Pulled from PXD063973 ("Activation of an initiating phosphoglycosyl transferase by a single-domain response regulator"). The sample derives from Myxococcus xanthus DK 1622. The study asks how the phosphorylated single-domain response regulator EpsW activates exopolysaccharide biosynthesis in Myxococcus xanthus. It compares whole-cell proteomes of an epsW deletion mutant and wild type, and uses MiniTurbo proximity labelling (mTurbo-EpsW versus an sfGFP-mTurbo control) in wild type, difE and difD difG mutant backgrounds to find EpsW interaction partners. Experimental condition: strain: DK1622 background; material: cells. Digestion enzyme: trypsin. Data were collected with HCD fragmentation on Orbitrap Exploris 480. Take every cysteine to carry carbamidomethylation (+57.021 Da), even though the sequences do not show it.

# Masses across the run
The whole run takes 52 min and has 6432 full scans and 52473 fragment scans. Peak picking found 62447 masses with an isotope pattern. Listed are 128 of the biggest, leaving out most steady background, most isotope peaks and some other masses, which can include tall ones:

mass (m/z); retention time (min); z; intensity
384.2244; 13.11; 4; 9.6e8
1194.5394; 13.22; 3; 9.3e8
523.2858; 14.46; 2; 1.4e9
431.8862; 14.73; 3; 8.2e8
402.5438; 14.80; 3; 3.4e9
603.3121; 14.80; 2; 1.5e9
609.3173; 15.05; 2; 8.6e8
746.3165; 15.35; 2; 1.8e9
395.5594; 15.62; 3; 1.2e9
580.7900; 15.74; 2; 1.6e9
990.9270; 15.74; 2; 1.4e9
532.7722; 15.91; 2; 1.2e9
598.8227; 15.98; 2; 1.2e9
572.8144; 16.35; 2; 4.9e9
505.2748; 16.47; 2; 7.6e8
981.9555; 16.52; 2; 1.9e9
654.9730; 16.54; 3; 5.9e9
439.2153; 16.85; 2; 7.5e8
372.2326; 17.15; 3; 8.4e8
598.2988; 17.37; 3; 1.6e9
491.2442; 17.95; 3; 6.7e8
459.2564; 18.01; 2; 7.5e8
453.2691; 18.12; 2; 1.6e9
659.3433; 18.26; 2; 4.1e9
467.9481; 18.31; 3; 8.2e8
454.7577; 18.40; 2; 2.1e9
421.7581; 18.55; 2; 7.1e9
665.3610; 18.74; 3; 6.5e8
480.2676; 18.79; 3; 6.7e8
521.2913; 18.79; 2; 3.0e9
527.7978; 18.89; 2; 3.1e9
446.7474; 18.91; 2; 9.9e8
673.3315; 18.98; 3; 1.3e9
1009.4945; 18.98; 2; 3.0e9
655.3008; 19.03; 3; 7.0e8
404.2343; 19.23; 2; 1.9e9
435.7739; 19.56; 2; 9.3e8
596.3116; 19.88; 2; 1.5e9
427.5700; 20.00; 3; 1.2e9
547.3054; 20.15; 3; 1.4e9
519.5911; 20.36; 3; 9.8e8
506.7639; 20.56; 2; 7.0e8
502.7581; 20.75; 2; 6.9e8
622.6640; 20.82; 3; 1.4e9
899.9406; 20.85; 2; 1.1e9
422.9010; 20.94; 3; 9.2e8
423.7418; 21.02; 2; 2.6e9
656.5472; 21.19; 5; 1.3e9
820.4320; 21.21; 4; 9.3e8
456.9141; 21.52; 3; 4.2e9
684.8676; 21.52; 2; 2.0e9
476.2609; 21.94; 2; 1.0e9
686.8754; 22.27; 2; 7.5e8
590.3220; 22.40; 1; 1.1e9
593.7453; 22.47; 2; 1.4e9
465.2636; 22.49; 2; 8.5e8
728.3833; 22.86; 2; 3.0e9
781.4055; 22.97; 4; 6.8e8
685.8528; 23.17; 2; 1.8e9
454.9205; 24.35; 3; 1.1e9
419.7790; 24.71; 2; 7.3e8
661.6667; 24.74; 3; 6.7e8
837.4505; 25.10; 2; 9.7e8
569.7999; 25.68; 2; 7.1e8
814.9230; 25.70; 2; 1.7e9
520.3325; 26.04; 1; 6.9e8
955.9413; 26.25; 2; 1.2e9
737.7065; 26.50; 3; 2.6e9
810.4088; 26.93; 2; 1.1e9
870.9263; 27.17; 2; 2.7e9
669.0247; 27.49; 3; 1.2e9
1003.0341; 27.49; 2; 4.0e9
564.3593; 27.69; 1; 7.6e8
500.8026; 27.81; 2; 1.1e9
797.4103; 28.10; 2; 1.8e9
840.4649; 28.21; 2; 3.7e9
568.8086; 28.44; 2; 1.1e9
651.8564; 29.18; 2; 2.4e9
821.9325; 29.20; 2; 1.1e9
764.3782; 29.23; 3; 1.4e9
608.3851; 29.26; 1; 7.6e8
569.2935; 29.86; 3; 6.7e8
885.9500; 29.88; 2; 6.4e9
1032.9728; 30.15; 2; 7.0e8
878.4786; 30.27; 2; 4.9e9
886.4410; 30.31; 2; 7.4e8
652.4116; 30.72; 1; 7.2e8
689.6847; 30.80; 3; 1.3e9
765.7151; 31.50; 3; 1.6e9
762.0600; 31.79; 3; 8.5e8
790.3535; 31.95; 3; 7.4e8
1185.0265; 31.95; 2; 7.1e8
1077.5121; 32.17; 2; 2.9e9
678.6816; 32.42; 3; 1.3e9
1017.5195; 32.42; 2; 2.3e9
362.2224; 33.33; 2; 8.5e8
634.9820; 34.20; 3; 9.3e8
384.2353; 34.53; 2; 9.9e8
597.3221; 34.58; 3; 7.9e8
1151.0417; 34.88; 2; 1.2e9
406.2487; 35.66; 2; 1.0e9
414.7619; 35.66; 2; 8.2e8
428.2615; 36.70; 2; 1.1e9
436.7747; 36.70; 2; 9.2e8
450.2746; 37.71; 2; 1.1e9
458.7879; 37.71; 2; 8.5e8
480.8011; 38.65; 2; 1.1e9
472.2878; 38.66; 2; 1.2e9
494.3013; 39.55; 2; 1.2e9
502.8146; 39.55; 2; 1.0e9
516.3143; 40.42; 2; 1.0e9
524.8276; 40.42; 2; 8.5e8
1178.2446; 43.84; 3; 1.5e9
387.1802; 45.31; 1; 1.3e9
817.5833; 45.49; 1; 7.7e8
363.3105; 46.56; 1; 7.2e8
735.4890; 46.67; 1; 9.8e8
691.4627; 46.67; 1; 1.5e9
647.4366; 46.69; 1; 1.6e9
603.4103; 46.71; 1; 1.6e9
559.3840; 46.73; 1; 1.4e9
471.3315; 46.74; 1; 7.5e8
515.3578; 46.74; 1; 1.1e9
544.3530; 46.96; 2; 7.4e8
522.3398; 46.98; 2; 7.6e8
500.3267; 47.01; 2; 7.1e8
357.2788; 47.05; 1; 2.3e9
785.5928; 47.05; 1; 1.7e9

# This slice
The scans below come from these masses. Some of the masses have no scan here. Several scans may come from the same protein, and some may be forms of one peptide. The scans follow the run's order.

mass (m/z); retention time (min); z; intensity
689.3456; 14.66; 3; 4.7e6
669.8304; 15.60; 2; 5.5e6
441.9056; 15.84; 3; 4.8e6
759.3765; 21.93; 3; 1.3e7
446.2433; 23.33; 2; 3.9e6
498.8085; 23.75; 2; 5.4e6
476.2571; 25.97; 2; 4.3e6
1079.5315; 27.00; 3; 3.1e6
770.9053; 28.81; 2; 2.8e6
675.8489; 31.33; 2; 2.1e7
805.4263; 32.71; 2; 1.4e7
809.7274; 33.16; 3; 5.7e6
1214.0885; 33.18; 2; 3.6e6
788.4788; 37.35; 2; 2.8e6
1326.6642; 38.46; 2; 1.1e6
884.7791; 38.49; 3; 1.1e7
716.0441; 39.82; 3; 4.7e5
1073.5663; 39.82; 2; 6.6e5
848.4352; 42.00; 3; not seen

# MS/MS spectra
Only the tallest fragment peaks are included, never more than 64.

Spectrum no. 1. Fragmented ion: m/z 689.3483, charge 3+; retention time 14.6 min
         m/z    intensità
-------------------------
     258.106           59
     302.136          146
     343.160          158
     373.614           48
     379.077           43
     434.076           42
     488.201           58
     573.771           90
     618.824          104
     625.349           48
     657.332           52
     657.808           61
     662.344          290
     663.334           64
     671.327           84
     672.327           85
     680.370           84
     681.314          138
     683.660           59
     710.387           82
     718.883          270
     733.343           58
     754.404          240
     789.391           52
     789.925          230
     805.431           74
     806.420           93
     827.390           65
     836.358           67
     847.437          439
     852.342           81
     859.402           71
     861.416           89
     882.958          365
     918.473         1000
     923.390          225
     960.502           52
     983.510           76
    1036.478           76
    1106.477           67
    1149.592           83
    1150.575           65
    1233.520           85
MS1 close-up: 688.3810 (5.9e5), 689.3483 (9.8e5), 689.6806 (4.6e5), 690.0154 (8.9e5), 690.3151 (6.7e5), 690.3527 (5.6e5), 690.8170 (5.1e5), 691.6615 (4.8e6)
Peptide call: TEAADAALSPREPAPSQQAR
Estimated confidence: 0.90
Matched peaks:
302.136  b3
488.201  b5
618.824  y11^2+
662.344  y12^2+
718.883  y13^2+
754.404  y14^2+
789.925  y15^2+
847.437  y16^2+
882.958  y17^2+
918.473  y18^2+

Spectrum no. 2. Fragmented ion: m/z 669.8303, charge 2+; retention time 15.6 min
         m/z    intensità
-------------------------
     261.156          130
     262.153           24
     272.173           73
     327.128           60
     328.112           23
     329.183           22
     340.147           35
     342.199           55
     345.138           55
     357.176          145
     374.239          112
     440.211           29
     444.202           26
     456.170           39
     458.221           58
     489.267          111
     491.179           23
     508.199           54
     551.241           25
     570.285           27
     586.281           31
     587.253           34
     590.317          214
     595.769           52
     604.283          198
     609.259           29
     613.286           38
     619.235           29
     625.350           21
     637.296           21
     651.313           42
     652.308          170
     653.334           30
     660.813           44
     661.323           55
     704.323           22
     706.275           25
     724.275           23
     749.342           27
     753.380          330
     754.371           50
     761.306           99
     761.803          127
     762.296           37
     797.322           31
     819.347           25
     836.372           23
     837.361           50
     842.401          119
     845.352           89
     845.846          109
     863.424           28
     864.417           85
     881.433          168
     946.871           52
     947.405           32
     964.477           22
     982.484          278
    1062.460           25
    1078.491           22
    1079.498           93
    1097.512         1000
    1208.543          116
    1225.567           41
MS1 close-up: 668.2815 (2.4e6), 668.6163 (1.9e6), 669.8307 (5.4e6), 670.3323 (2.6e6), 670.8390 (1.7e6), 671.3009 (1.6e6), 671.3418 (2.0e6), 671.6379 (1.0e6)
Peptide call: LQDTQYTDLNK
Estimated confidence: 0.99
Matched peaks:
261.156  y2
327.128  internal QDT-H2O
329.183  a3
340.147  b3-NH3
345.138  internal QDT
357.176  b3
374.239  y3
440.211  b4-H2O
458.221  b4
489.267  y4
508.199  internal DTQY
586.281  b5
590.317  y5
604.283  y10-H2O^2+
613.286  y10^2+
660.813  precursor-H2O^2+
661.323  precursor-NH3^2+
749.342  b6
753.380  y6
863.424  y7-H2O
864.417  y7-NH3
881.433  y7
947.405  b8-H2O
964.477  y8-H2O
982.484  y8
1078.491  b9
1079.498  y9-H2O
1097.512  y9
1208.543  y10-NH3
1225.567  y10

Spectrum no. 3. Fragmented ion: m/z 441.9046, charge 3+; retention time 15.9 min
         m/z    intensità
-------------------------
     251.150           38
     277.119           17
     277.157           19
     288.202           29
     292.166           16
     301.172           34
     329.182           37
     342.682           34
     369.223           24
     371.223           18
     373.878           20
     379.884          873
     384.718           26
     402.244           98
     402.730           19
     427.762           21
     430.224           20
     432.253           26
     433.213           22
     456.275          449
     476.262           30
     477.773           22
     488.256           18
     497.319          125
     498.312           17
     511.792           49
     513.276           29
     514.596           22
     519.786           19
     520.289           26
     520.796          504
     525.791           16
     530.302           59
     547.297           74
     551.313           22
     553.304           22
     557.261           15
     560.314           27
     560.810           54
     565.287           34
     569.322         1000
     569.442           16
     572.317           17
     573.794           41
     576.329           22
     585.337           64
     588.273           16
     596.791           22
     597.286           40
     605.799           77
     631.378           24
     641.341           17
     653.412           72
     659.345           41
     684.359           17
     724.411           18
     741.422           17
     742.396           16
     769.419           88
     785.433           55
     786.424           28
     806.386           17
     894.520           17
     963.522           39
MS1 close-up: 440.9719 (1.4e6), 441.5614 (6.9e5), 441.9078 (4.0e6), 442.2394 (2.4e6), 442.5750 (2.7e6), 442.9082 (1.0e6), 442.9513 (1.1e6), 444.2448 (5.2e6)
Peptide call: GEPEGIRPLAER
Estimated confidence: 0.70
Other possibilities: GEPEGLRPLAER (0.30)
Matched peaks under the best match:
371.223  y6^2+
379.884  y10^3+
427.762  y7^2+
456.275  y8^2+
511.792  y9-H2O^2+
520.796  y9^2+
560.314  y10-H2O^2+
560.810  y10-NH3^2+
569.322  y10^2+
585.337  y5
724.411  y6-NH3
894.520  y8-NH3

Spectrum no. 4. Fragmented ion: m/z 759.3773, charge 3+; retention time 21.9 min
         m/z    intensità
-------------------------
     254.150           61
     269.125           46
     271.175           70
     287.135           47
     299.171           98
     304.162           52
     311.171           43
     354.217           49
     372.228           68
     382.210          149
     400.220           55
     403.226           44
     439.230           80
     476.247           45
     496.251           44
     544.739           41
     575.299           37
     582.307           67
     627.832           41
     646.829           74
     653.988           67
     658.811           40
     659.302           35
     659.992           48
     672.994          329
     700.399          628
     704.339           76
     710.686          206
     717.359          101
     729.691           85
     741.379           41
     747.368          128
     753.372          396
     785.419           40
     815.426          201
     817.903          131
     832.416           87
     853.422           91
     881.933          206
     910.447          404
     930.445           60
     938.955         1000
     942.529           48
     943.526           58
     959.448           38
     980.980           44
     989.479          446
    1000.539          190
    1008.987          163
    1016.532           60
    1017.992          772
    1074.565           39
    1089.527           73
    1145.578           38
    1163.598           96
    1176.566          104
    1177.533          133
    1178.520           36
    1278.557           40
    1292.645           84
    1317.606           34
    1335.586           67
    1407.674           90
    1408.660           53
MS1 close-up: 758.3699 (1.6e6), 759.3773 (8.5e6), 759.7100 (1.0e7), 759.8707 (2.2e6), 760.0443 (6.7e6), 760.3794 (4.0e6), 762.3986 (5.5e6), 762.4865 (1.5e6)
Peptide call: AGLGTGGGANLDEYGKDPSLVER
Estimated confidence: 0.99
Matched peaks:
271.175  a4
287.135  y2-NH3
299.171  b4
304.162  y2
382.210  b5-H2O
400.220  b5
403.226  y3
439.230  b6-H2O
496.251  b7-H2O
582.307  y10^2+
646.829  y11^2+
700.399  y6
704.339  y12^2+
753.372  precursor-H2O^3+
815.426  y7
817.903  y14^2+
853.422  y15^2+
881.933  y16^2+
910.447  y17^2+
930.445  y18-NH3^2+
938.955  y18^2+
943.526  y8
989.479  y19^2+
1000.539  y9
1008.987  y20-H2O^2+
1017.992  y20^2+
1163.598  y10
1292.645  y11
1407.674  y12

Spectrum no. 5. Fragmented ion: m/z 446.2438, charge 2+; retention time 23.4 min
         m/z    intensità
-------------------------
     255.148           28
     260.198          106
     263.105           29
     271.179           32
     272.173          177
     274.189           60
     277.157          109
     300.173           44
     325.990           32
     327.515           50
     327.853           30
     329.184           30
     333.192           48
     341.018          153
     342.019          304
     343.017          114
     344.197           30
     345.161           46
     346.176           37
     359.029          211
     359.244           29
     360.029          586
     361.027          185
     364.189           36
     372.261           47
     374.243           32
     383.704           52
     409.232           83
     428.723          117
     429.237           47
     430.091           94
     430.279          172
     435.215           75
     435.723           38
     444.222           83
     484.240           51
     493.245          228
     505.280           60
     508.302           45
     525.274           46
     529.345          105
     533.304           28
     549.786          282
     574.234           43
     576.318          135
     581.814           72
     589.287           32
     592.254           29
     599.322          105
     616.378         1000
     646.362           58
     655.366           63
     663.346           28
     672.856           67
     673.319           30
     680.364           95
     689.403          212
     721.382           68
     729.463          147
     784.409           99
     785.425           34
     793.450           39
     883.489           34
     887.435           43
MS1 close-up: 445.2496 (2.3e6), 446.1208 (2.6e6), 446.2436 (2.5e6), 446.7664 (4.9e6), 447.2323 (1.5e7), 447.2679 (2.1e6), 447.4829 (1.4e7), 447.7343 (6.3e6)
Peptide call: AMLAMGGLK
Estimated confidence: 0.90
Matched peaks:
260.198  y2
374.243  y4
505.280  y5
576.318  y6
689.403  y7
Further peaks fit a co-eluting peptide: YLSVAALR [z=2] - b2 277.157, b3 364.189, y4 430.279, y5 529.345, y6 616.378, y7 729.463

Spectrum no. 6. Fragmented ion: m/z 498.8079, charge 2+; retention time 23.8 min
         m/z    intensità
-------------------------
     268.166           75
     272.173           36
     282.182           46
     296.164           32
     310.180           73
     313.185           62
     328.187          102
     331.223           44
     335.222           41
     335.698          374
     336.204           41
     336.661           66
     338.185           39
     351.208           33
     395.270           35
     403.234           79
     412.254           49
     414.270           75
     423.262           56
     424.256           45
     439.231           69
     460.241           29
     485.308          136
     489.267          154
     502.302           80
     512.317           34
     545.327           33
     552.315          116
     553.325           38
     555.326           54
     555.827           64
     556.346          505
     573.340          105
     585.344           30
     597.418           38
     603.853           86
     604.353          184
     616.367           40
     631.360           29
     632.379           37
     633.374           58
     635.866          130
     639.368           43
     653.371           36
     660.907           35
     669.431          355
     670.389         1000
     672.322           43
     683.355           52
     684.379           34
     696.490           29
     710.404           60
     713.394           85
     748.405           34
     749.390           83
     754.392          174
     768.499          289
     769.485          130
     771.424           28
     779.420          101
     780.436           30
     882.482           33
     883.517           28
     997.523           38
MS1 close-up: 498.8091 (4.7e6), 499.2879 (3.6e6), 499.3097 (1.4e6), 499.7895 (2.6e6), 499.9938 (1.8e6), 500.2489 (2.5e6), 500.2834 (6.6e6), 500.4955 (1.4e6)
Peptide call: EVVIAAGLPK
Estimated confidence: 0.99
Matched peaks:
268.166  internal GLP
310.180  b3-H2O
313.185  internal IAAG
328.187  b3
335.222  y7^2+
414.270  y4
423.262  b4-H2O
485.308  y5
556.346  y6
669.431  y7
768.499  y8

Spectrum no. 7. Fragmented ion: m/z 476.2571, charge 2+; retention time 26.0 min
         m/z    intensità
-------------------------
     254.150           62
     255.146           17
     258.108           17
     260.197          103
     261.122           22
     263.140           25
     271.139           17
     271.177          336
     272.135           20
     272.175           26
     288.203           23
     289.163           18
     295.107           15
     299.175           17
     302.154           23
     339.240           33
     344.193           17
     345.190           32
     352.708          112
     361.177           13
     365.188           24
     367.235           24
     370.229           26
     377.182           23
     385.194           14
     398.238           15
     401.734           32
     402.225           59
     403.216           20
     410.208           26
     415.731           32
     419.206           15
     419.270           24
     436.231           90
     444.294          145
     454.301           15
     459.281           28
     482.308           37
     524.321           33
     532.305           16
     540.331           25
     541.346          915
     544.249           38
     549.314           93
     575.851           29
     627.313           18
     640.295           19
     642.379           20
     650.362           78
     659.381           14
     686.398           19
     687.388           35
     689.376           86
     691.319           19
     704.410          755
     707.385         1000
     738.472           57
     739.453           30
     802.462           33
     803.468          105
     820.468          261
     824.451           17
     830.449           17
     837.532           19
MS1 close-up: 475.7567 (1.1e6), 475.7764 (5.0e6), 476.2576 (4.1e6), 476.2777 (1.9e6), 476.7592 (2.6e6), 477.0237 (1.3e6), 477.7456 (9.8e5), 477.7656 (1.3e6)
Peptide call: MLGTLFNR
Estimated confidence: 0.99
Matched peaks:
272.135  y2-NH3
289.163  y2
302.154  b3
345.190  y6-H2O^2+
385.194  b4-H2O
401.734  y7-H2O^2+
402.225  y7-NH3^2+
419.206  y3-NH3
436.231  y3
549.314  y4
650.362  y5
689.376  y6-H2O
707.385  y6
802.462  y7-H2O
820.468  y7

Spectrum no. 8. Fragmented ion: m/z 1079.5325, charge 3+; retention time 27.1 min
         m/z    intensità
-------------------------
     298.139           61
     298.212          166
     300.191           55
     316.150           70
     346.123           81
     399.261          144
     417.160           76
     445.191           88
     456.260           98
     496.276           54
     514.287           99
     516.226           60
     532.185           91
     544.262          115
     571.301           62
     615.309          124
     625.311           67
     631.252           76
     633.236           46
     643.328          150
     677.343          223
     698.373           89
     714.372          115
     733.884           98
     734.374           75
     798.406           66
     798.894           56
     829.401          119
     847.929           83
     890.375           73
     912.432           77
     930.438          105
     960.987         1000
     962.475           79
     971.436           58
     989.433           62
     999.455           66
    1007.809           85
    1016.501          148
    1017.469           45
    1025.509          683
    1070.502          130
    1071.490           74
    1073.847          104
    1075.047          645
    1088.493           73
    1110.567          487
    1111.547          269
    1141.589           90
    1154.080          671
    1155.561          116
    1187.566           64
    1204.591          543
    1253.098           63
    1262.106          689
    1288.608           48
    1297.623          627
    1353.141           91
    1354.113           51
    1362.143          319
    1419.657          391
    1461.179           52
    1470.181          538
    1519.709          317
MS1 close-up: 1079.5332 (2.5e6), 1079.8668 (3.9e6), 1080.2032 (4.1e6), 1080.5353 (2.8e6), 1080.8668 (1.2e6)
Peptide call: VVVTDEADTSAVEPEVELPDATRDELPPSR
Estimated confidence: 0.99
Matched peaks:
298.139  internal VTD-H2O
298.212  b3
300.191  internal VVT
316.150  internal VTD
346.123  internal TDE
399.261  b4
417.160  internal TDEA
445.191  internal VTDE
456.260  y4
496.276  b5-H2O
514.287  b5
571.301  y10^2+
625.311  b6-H2O
643.328  b6
677.343  y12^2+
698.373  y6
714.372  b7
733.884  y13^2+
798.406  y14^2+
829.401  b8
847.929  y15^2+
912.432  b9-H2O
930.438  b9
960.987  y17^2+
999.455  b10-H2O
1016.501  y18-H2O^2+
1017.469  b10
1025.509  y18^2+
1070.502  b11-H2O
1073.847  precursor-NH3^3+
1075.047  y19^2+
1088.493  b11
1110.567  y20^2+
1141.589  y10
1154.080  y21^2+
1187.566  b12
1204.591  y22^2+
1253.098  y23-H2O^2+
1262.106  y23^2+
1288.608  y24-H2O^2+
1297.623  y24^2+
1353.141  y25-H2O^2+
1362.143  y25^2+
1419.657  y26^2+
1461.179  y27-H2O^2+
1470.181  y27^2+
1519.709  y28^2+

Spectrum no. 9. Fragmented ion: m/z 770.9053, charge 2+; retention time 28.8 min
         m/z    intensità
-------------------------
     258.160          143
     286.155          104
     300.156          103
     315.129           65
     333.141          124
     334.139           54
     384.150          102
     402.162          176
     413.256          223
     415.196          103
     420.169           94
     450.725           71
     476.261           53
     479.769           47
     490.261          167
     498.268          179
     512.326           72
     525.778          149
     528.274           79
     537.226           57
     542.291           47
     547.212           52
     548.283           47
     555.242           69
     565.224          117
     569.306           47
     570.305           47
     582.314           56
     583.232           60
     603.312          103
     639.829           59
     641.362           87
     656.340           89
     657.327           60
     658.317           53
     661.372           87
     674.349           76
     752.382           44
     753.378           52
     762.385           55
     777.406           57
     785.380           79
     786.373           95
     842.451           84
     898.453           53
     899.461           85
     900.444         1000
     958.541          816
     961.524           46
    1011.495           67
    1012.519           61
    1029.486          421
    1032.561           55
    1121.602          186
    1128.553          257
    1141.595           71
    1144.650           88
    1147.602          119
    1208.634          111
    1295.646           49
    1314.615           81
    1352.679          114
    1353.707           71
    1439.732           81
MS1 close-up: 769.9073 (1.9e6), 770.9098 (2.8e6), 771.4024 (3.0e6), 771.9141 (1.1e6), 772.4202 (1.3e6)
Peptide call: LLWVEPEAPTTER
Estimated confidence: 0.99
Matched peaks:
286.155  y2-H2O
300.156  internal PTT
413.256  b3
415.196  internal WVE
450.725  y8^2+
512.326  b4
603.312  y5
641.362  b5
656.340  y6-H2O
657.327  y6-NH3
674.349  y6
762.385  precursor-NH3^2+
785.380  y7-H2O
786.373  y7-NH3
900.444  y8
1029.486  y9
1128.553  y10

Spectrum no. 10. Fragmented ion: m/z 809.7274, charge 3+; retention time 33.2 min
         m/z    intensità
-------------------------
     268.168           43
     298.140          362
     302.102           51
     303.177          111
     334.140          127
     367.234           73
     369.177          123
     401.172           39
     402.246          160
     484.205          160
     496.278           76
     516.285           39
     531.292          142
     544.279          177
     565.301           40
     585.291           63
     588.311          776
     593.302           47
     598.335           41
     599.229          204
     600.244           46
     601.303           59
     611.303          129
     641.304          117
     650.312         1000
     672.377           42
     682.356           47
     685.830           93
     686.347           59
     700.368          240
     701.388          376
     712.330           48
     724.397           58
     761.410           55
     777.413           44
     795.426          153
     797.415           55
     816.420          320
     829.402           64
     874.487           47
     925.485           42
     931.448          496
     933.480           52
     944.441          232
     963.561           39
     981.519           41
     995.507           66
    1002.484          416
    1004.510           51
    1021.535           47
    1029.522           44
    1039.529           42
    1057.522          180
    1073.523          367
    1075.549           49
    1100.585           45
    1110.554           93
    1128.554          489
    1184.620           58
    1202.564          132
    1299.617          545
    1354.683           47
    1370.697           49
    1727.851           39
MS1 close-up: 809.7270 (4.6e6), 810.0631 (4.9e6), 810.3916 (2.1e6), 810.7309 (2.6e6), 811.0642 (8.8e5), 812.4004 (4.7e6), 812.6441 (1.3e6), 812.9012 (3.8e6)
Peptide call: FGEPIGVEDLAPEAADDLGEVQR
Estimated confidence: 0.99
Matched peaks:
268.168  internal PIG
298.140  internal APE
303.177  y2
334.140  b3
367.234  internal PIGV
369.177  internal APEA
402.246  y3
484.205  internal PEAAD
496.278  internal PIGVE
516.285  a5
531.292  y4
544.279  b5
588.311  y5
599.229  internal PEAADD
601.303  b6
611.303  internal PIGVED
641.304  y12-H2O^2+
650.312  y12^2+
682.356  b7-H2O
685.830  y13^2+
700.368  b7
701.388  y6
816.420  y7
829.402  b8
931.448  y8
944.441  b9
1002.484  y9
1029.522  a10
1057.522  b10
1073.523  y10
1110.554  b11-H2O
1128.554  b11
1202.564  y11
1299.617  y12

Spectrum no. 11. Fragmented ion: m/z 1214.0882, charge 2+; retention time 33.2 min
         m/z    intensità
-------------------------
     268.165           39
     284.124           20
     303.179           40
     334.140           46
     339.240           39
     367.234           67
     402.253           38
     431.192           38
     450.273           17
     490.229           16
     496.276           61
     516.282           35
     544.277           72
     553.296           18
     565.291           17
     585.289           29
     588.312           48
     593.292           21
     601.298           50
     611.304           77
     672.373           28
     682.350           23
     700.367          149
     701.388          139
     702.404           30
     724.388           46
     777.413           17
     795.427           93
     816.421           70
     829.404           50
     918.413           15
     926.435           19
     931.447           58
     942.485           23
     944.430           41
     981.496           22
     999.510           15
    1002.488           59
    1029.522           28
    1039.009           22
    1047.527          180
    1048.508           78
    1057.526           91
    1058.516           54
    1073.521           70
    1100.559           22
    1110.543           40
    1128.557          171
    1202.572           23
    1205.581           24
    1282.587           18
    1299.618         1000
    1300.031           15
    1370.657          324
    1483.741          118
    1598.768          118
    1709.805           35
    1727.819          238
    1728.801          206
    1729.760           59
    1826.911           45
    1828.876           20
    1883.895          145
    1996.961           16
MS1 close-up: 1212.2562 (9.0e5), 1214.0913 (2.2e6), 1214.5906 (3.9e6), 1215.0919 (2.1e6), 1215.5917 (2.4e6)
Same neutral mass as scan 10, in a different charge state and at about the same time. Shared peaks include scan 10's y5, y6, y7, y8, y9, y10, y11 and y12.
Peptide call: FGEPIGVEDLAPEAADDLGEVQR
Estimated confidence: 0.99
Matched peaks:
268.165  internal PIG
284.124  internal GEP
303.179  y2
334.140  b3
367.234  internal PIGV
402.253  y3
431.192  b4
496.276  internal PIGVE
516.282  a5
544.277  b5
588.312  y5
601.298  b6
611.304  internal PIGVED
672.373  a7
682.350  b7-H2O
700.367  b7
701.388  y6
816.421  y7
829.404  b8
926.435  b9-H2O
931.447  y8
944.430  b9
1002.488  y9
1029.522  a10
1039.009  y20-NH3^2+
1047.527  y20^2+
1057.526  b10
1073.521  y10
1100.559  a11
1110.543  b11-H2O
1128.557  b11
1202.572  y11
1205.581  precursor-NH3^2+
1282.587  y12-NH3
1299.618  y12
1370.657  y13
1483.741  y14
1598.768  y15
1709.805  y16-H2O
1727.819  y16
1883.895  y18
1996.961  y19

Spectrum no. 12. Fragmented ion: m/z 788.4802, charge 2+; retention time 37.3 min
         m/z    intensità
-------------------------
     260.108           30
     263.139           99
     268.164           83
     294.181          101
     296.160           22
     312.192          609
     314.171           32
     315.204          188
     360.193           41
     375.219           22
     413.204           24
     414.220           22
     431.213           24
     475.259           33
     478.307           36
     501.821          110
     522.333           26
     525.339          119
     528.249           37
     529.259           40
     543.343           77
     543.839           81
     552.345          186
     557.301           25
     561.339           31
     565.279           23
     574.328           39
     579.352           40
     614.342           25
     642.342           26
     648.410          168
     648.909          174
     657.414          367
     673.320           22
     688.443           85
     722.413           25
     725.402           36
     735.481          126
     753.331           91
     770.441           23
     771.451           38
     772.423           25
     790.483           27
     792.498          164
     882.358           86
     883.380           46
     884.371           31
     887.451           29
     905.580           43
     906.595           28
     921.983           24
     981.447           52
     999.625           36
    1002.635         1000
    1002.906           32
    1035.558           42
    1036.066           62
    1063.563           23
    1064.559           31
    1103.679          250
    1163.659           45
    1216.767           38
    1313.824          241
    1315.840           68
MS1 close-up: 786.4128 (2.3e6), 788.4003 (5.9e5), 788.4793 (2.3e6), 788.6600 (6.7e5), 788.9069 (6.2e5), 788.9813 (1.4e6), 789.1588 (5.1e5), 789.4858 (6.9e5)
Peptide call: YVPLTPLGPLPLPAK
Estimated confidence: 0.99
Matched peaks:
263.139  b2
268.164  internal PLG
294.181  internal PLT-H2O
312.192  internal PLT
315.204  y3
360.193  b3
501.821  y10^2+
522.333  internal PLTPL
525.339  y5
543.343  y11-H2O^2+
543.839  y11-H2O^2+ isotope
552.345  y11^2+
574.328  b5
579.352  internal PLTPLG
648.410  y13-H2O^2+
648.909  y13-H2O^2+ isotope
657.414  y13^2+
735.481  y7
792.498  y8
905.580  y9
1002.635  y10
1103.679  y11
1216.767  y12
1313.824  y13

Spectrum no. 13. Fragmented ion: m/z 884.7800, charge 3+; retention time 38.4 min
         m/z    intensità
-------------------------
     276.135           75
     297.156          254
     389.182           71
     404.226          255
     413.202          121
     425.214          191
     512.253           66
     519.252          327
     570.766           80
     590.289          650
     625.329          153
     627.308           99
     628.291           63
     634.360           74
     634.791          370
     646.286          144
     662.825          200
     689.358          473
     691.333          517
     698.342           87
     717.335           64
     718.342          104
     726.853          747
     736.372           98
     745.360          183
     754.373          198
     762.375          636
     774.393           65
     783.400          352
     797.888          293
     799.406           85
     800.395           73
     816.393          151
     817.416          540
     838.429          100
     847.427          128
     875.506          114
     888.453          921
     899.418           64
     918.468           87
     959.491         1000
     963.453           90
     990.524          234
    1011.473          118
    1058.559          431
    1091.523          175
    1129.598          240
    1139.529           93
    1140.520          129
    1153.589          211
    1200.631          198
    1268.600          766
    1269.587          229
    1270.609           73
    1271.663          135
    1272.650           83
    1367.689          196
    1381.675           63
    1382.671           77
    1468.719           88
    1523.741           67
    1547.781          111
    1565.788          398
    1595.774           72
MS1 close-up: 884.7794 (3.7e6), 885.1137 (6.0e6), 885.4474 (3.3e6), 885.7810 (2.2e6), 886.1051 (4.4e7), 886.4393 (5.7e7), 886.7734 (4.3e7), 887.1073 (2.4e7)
Peptide call: GAPAQSLEQEQELAAAVAAQVADSAAR
Estimated confidence: 0.99
Matched peaks:
297.156  b4
404.226  y4
425.214  b5
519.252  y5
590.289  y6
625.329  b7
689.358  y7
754.373  b8
799.406  y8-H2O
800.395  y8-NH3
817.416  y8
888.453  y9
959.491  y10
1011.473  b10
1058.559  y11
1129.598  y12
1139.529  b11
1200.631  y13
1271.663  y14
1523.741  b15

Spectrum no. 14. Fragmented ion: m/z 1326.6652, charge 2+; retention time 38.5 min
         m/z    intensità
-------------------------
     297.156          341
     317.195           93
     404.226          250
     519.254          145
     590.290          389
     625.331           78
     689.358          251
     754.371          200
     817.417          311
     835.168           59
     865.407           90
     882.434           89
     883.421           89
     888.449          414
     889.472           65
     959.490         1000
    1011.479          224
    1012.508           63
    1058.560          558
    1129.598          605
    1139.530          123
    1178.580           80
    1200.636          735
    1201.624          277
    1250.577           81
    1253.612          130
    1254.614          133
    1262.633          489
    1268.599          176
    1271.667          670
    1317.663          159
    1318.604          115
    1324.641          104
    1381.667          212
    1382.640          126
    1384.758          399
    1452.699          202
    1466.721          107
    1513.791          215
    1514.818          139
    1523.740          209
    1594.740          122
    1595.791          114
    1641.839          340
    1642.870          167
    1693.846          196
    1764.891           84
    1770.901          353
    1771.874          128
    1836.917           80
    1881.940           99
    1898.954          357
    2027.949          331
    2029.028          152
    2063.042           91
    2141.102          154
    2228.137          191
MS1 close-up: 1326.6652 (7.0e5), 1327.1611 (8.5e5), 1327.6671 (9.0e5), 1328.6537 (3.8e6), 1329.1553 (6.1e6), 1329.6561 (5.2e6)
Same neutral mass as scan 13, at another charge and at about the same time. Shared peaks include that scan's y7, y8, y9, y10, y11, y12, y13 and y14.
Peptide call: GAPAQSLEQEQELAAAVAAQVADSAAR
Estimated confidence: 0.99
Matched peaks:
297.156  b4
317.195  y3
404.226  y4
519.254  y5
590.290  y6
625.331  b7
689.358  y7
754.371  b8
817.417  y8
865.407  b9-NH3
882.434  b9
888.449  y9
959.490  y10
1011.479  b10
1058.560  y11
1129.598  y12
1139.530  b11
1178.580  y23^2+
1200.636  y13
1250.577  b12-H2O
1253.612  y25-H2O^2+
1262.633  y25^2+
1268.599  b12
1271.667  y14
1317.663  precursor-H2O^2+
1381.667  b13
1384.758  y15
1452.699  b14
1513.791  y16
1523.740  b15
1641.839  y17
1693.846  b17
1764.891  b18
1770.901  y18
1881.940  y19-NH3
1898.954  y19
2063.042  b21
2141.102  y21
2228.137  y22

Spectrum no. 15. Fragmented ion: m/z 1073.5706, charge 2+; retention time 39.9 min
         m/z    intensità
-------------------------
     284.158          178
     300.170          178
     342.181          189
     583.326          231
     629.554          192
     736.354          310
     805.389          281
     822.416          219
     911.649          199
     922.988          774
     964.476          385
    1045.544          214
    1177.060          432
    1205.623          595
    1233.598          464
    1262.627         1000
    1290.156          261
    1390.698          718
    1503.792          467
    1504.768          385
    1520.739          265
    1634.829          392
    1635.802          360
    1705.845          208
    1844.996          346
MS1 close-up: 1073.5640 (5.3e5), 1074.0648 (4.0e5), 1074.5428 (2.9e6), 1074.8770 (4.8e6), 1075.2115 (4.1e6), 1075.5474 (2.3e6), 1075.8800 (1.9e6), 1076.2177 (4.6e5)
Peptide call: VTTPLMLQGQLLDVADFER
Estimated confidence: 0.90
Matched peaks:
284.158  b3-H2O
583.326  internal PLMLQ
922.988  y16^2+
964.476  y8
1205.623  y10
1262.627  y11
1390.698  y12
1503.792  y13
1634.829  y14

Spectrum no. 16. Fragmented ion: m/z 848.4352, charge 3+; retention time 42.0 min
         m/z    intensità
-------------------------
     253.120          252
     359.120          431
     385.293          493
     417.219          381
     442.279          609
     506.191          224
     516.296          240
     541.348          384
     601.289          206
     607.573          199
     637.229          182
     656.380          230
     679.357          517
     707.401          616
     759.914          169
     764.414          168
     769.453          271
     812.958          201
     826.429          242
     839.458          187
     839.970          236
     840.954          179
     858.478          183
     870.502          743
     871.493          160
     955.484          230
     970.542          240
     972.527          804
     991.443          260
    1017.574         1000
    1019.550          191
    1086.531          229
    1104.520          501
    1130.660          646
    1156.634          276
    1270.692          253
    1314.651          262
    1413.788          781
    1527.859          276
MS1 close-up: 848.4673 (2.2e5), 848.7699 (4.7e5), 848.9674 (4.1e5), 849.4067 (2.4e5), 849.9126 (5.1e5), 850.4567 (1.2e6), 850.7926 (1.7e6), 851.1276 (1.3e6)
Peptide call: DENFMLDPVLVNALNTQLVNQR
Estimated confidence: 0.90
Matched peaks:
359.120  b3
417.219  y3
506.191  b4
516.296  y4
637.229  b5
839.970  y15^2+
858.478  y7
955.484  y8-NH3
972.527  y8
1019.550  y18^2+
1156.634  y10
1270.692  y11
Further peaks fit a co-eluting peptide: APNPWLFTLDVPGLR [z=2] - y4 442.279, y5 541.348, b6 679.357, y7 769.453, b7 826.429, y8 870.502, y9 1017.574, y10 1130.660, y12 1413.788

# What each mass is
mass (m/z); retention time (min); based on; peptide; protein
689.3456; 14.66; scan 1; TEAADAALSPREPAPSQQAR; Acyltransferase (Q1D566)
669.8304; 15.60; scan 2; LQDTQYTDLNK; Uncharacterized protein (Q1D7W2)
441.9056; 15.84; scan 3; GEPEGIRPLAER (I or L uncertain); Acyltransferase (Q1D566)
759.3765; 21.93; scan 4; AGLGTGGGANLDEYGKDPSLVER; Acyltransferase (Q1D566)
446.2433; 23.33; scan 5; AMLAMGGLK; Acyltransferase (Q1D566)
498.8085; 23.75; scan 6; EVVIAAGLPK; Fatty oxidation complex, beta subunit (Q1D1F1)
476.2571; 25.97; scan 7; MLGTLFNR; Acyltransferase (Q1D566)
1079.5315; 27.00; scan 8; VVVTDEADTSAVEPEVELPDATRDELPPSR; Acyltransferase (Q1D566)
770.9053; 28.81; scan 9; LLWVEPEAPTTER; Uncharacterized protein (Q1D7W2)
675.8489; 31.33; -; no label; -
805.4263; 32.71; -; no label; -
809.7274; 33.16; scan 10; FGEPIGVEDLAPEAADDLGEVQR; Acyltransferase (Q1D566)
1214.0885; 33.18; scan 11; FGEPIGVEDLAPEAADDLGEVQR; Acyltransferase (Q1D566)
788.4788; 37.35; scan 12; YVPLTPLGPLPLPAK; Acyltransferase (Q1D566)
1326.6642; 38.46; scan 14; GAPAQSLEQEQELAAAVAAQVADSAAR; Acyltransferase (Q1D566)
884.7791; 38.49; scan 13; GAPAQSLEQEQELAAAVAAQVADSAAR; Acyltransferase (Q1D566)
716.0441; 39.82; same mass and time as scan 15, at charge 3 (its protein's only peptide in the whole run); VTTPLMLQGQLLDVADFER; Efflux transporter, HAE1 family, inner membrane component (Q1DG48) (rests on one peptide)
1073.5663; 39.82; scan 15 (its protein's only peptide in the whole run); VTTPLMLQGQLLDVADFER; Efflux transporter, HAE1 family, inner membrane component (Q1DG48) (rests on one peptide)
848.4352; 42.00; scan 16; DENFMLDPVLVNALNTQLVNQR; Uncharacterized protein (Q1D7W2)

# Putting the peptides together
- Scans 1, 3, 4, 5, 7, 8, 10, 11, 12, 13 and 14: 9 peptides of Acyltransferase (MXAN_4028, Q1D566). These scans cover residues 27-46, 156-182, 211-240, 270-281, 305-313, 318-340, 412-419, 506-520 and 525-547 of its 573 residues.
- Scans 2, 9 and 16: 3 peptides of Uncharacterized protein (MXAN_3053, Q1D7W2). These scans cover residues 115-136, 266-278 and 298-308 of its 381 residues.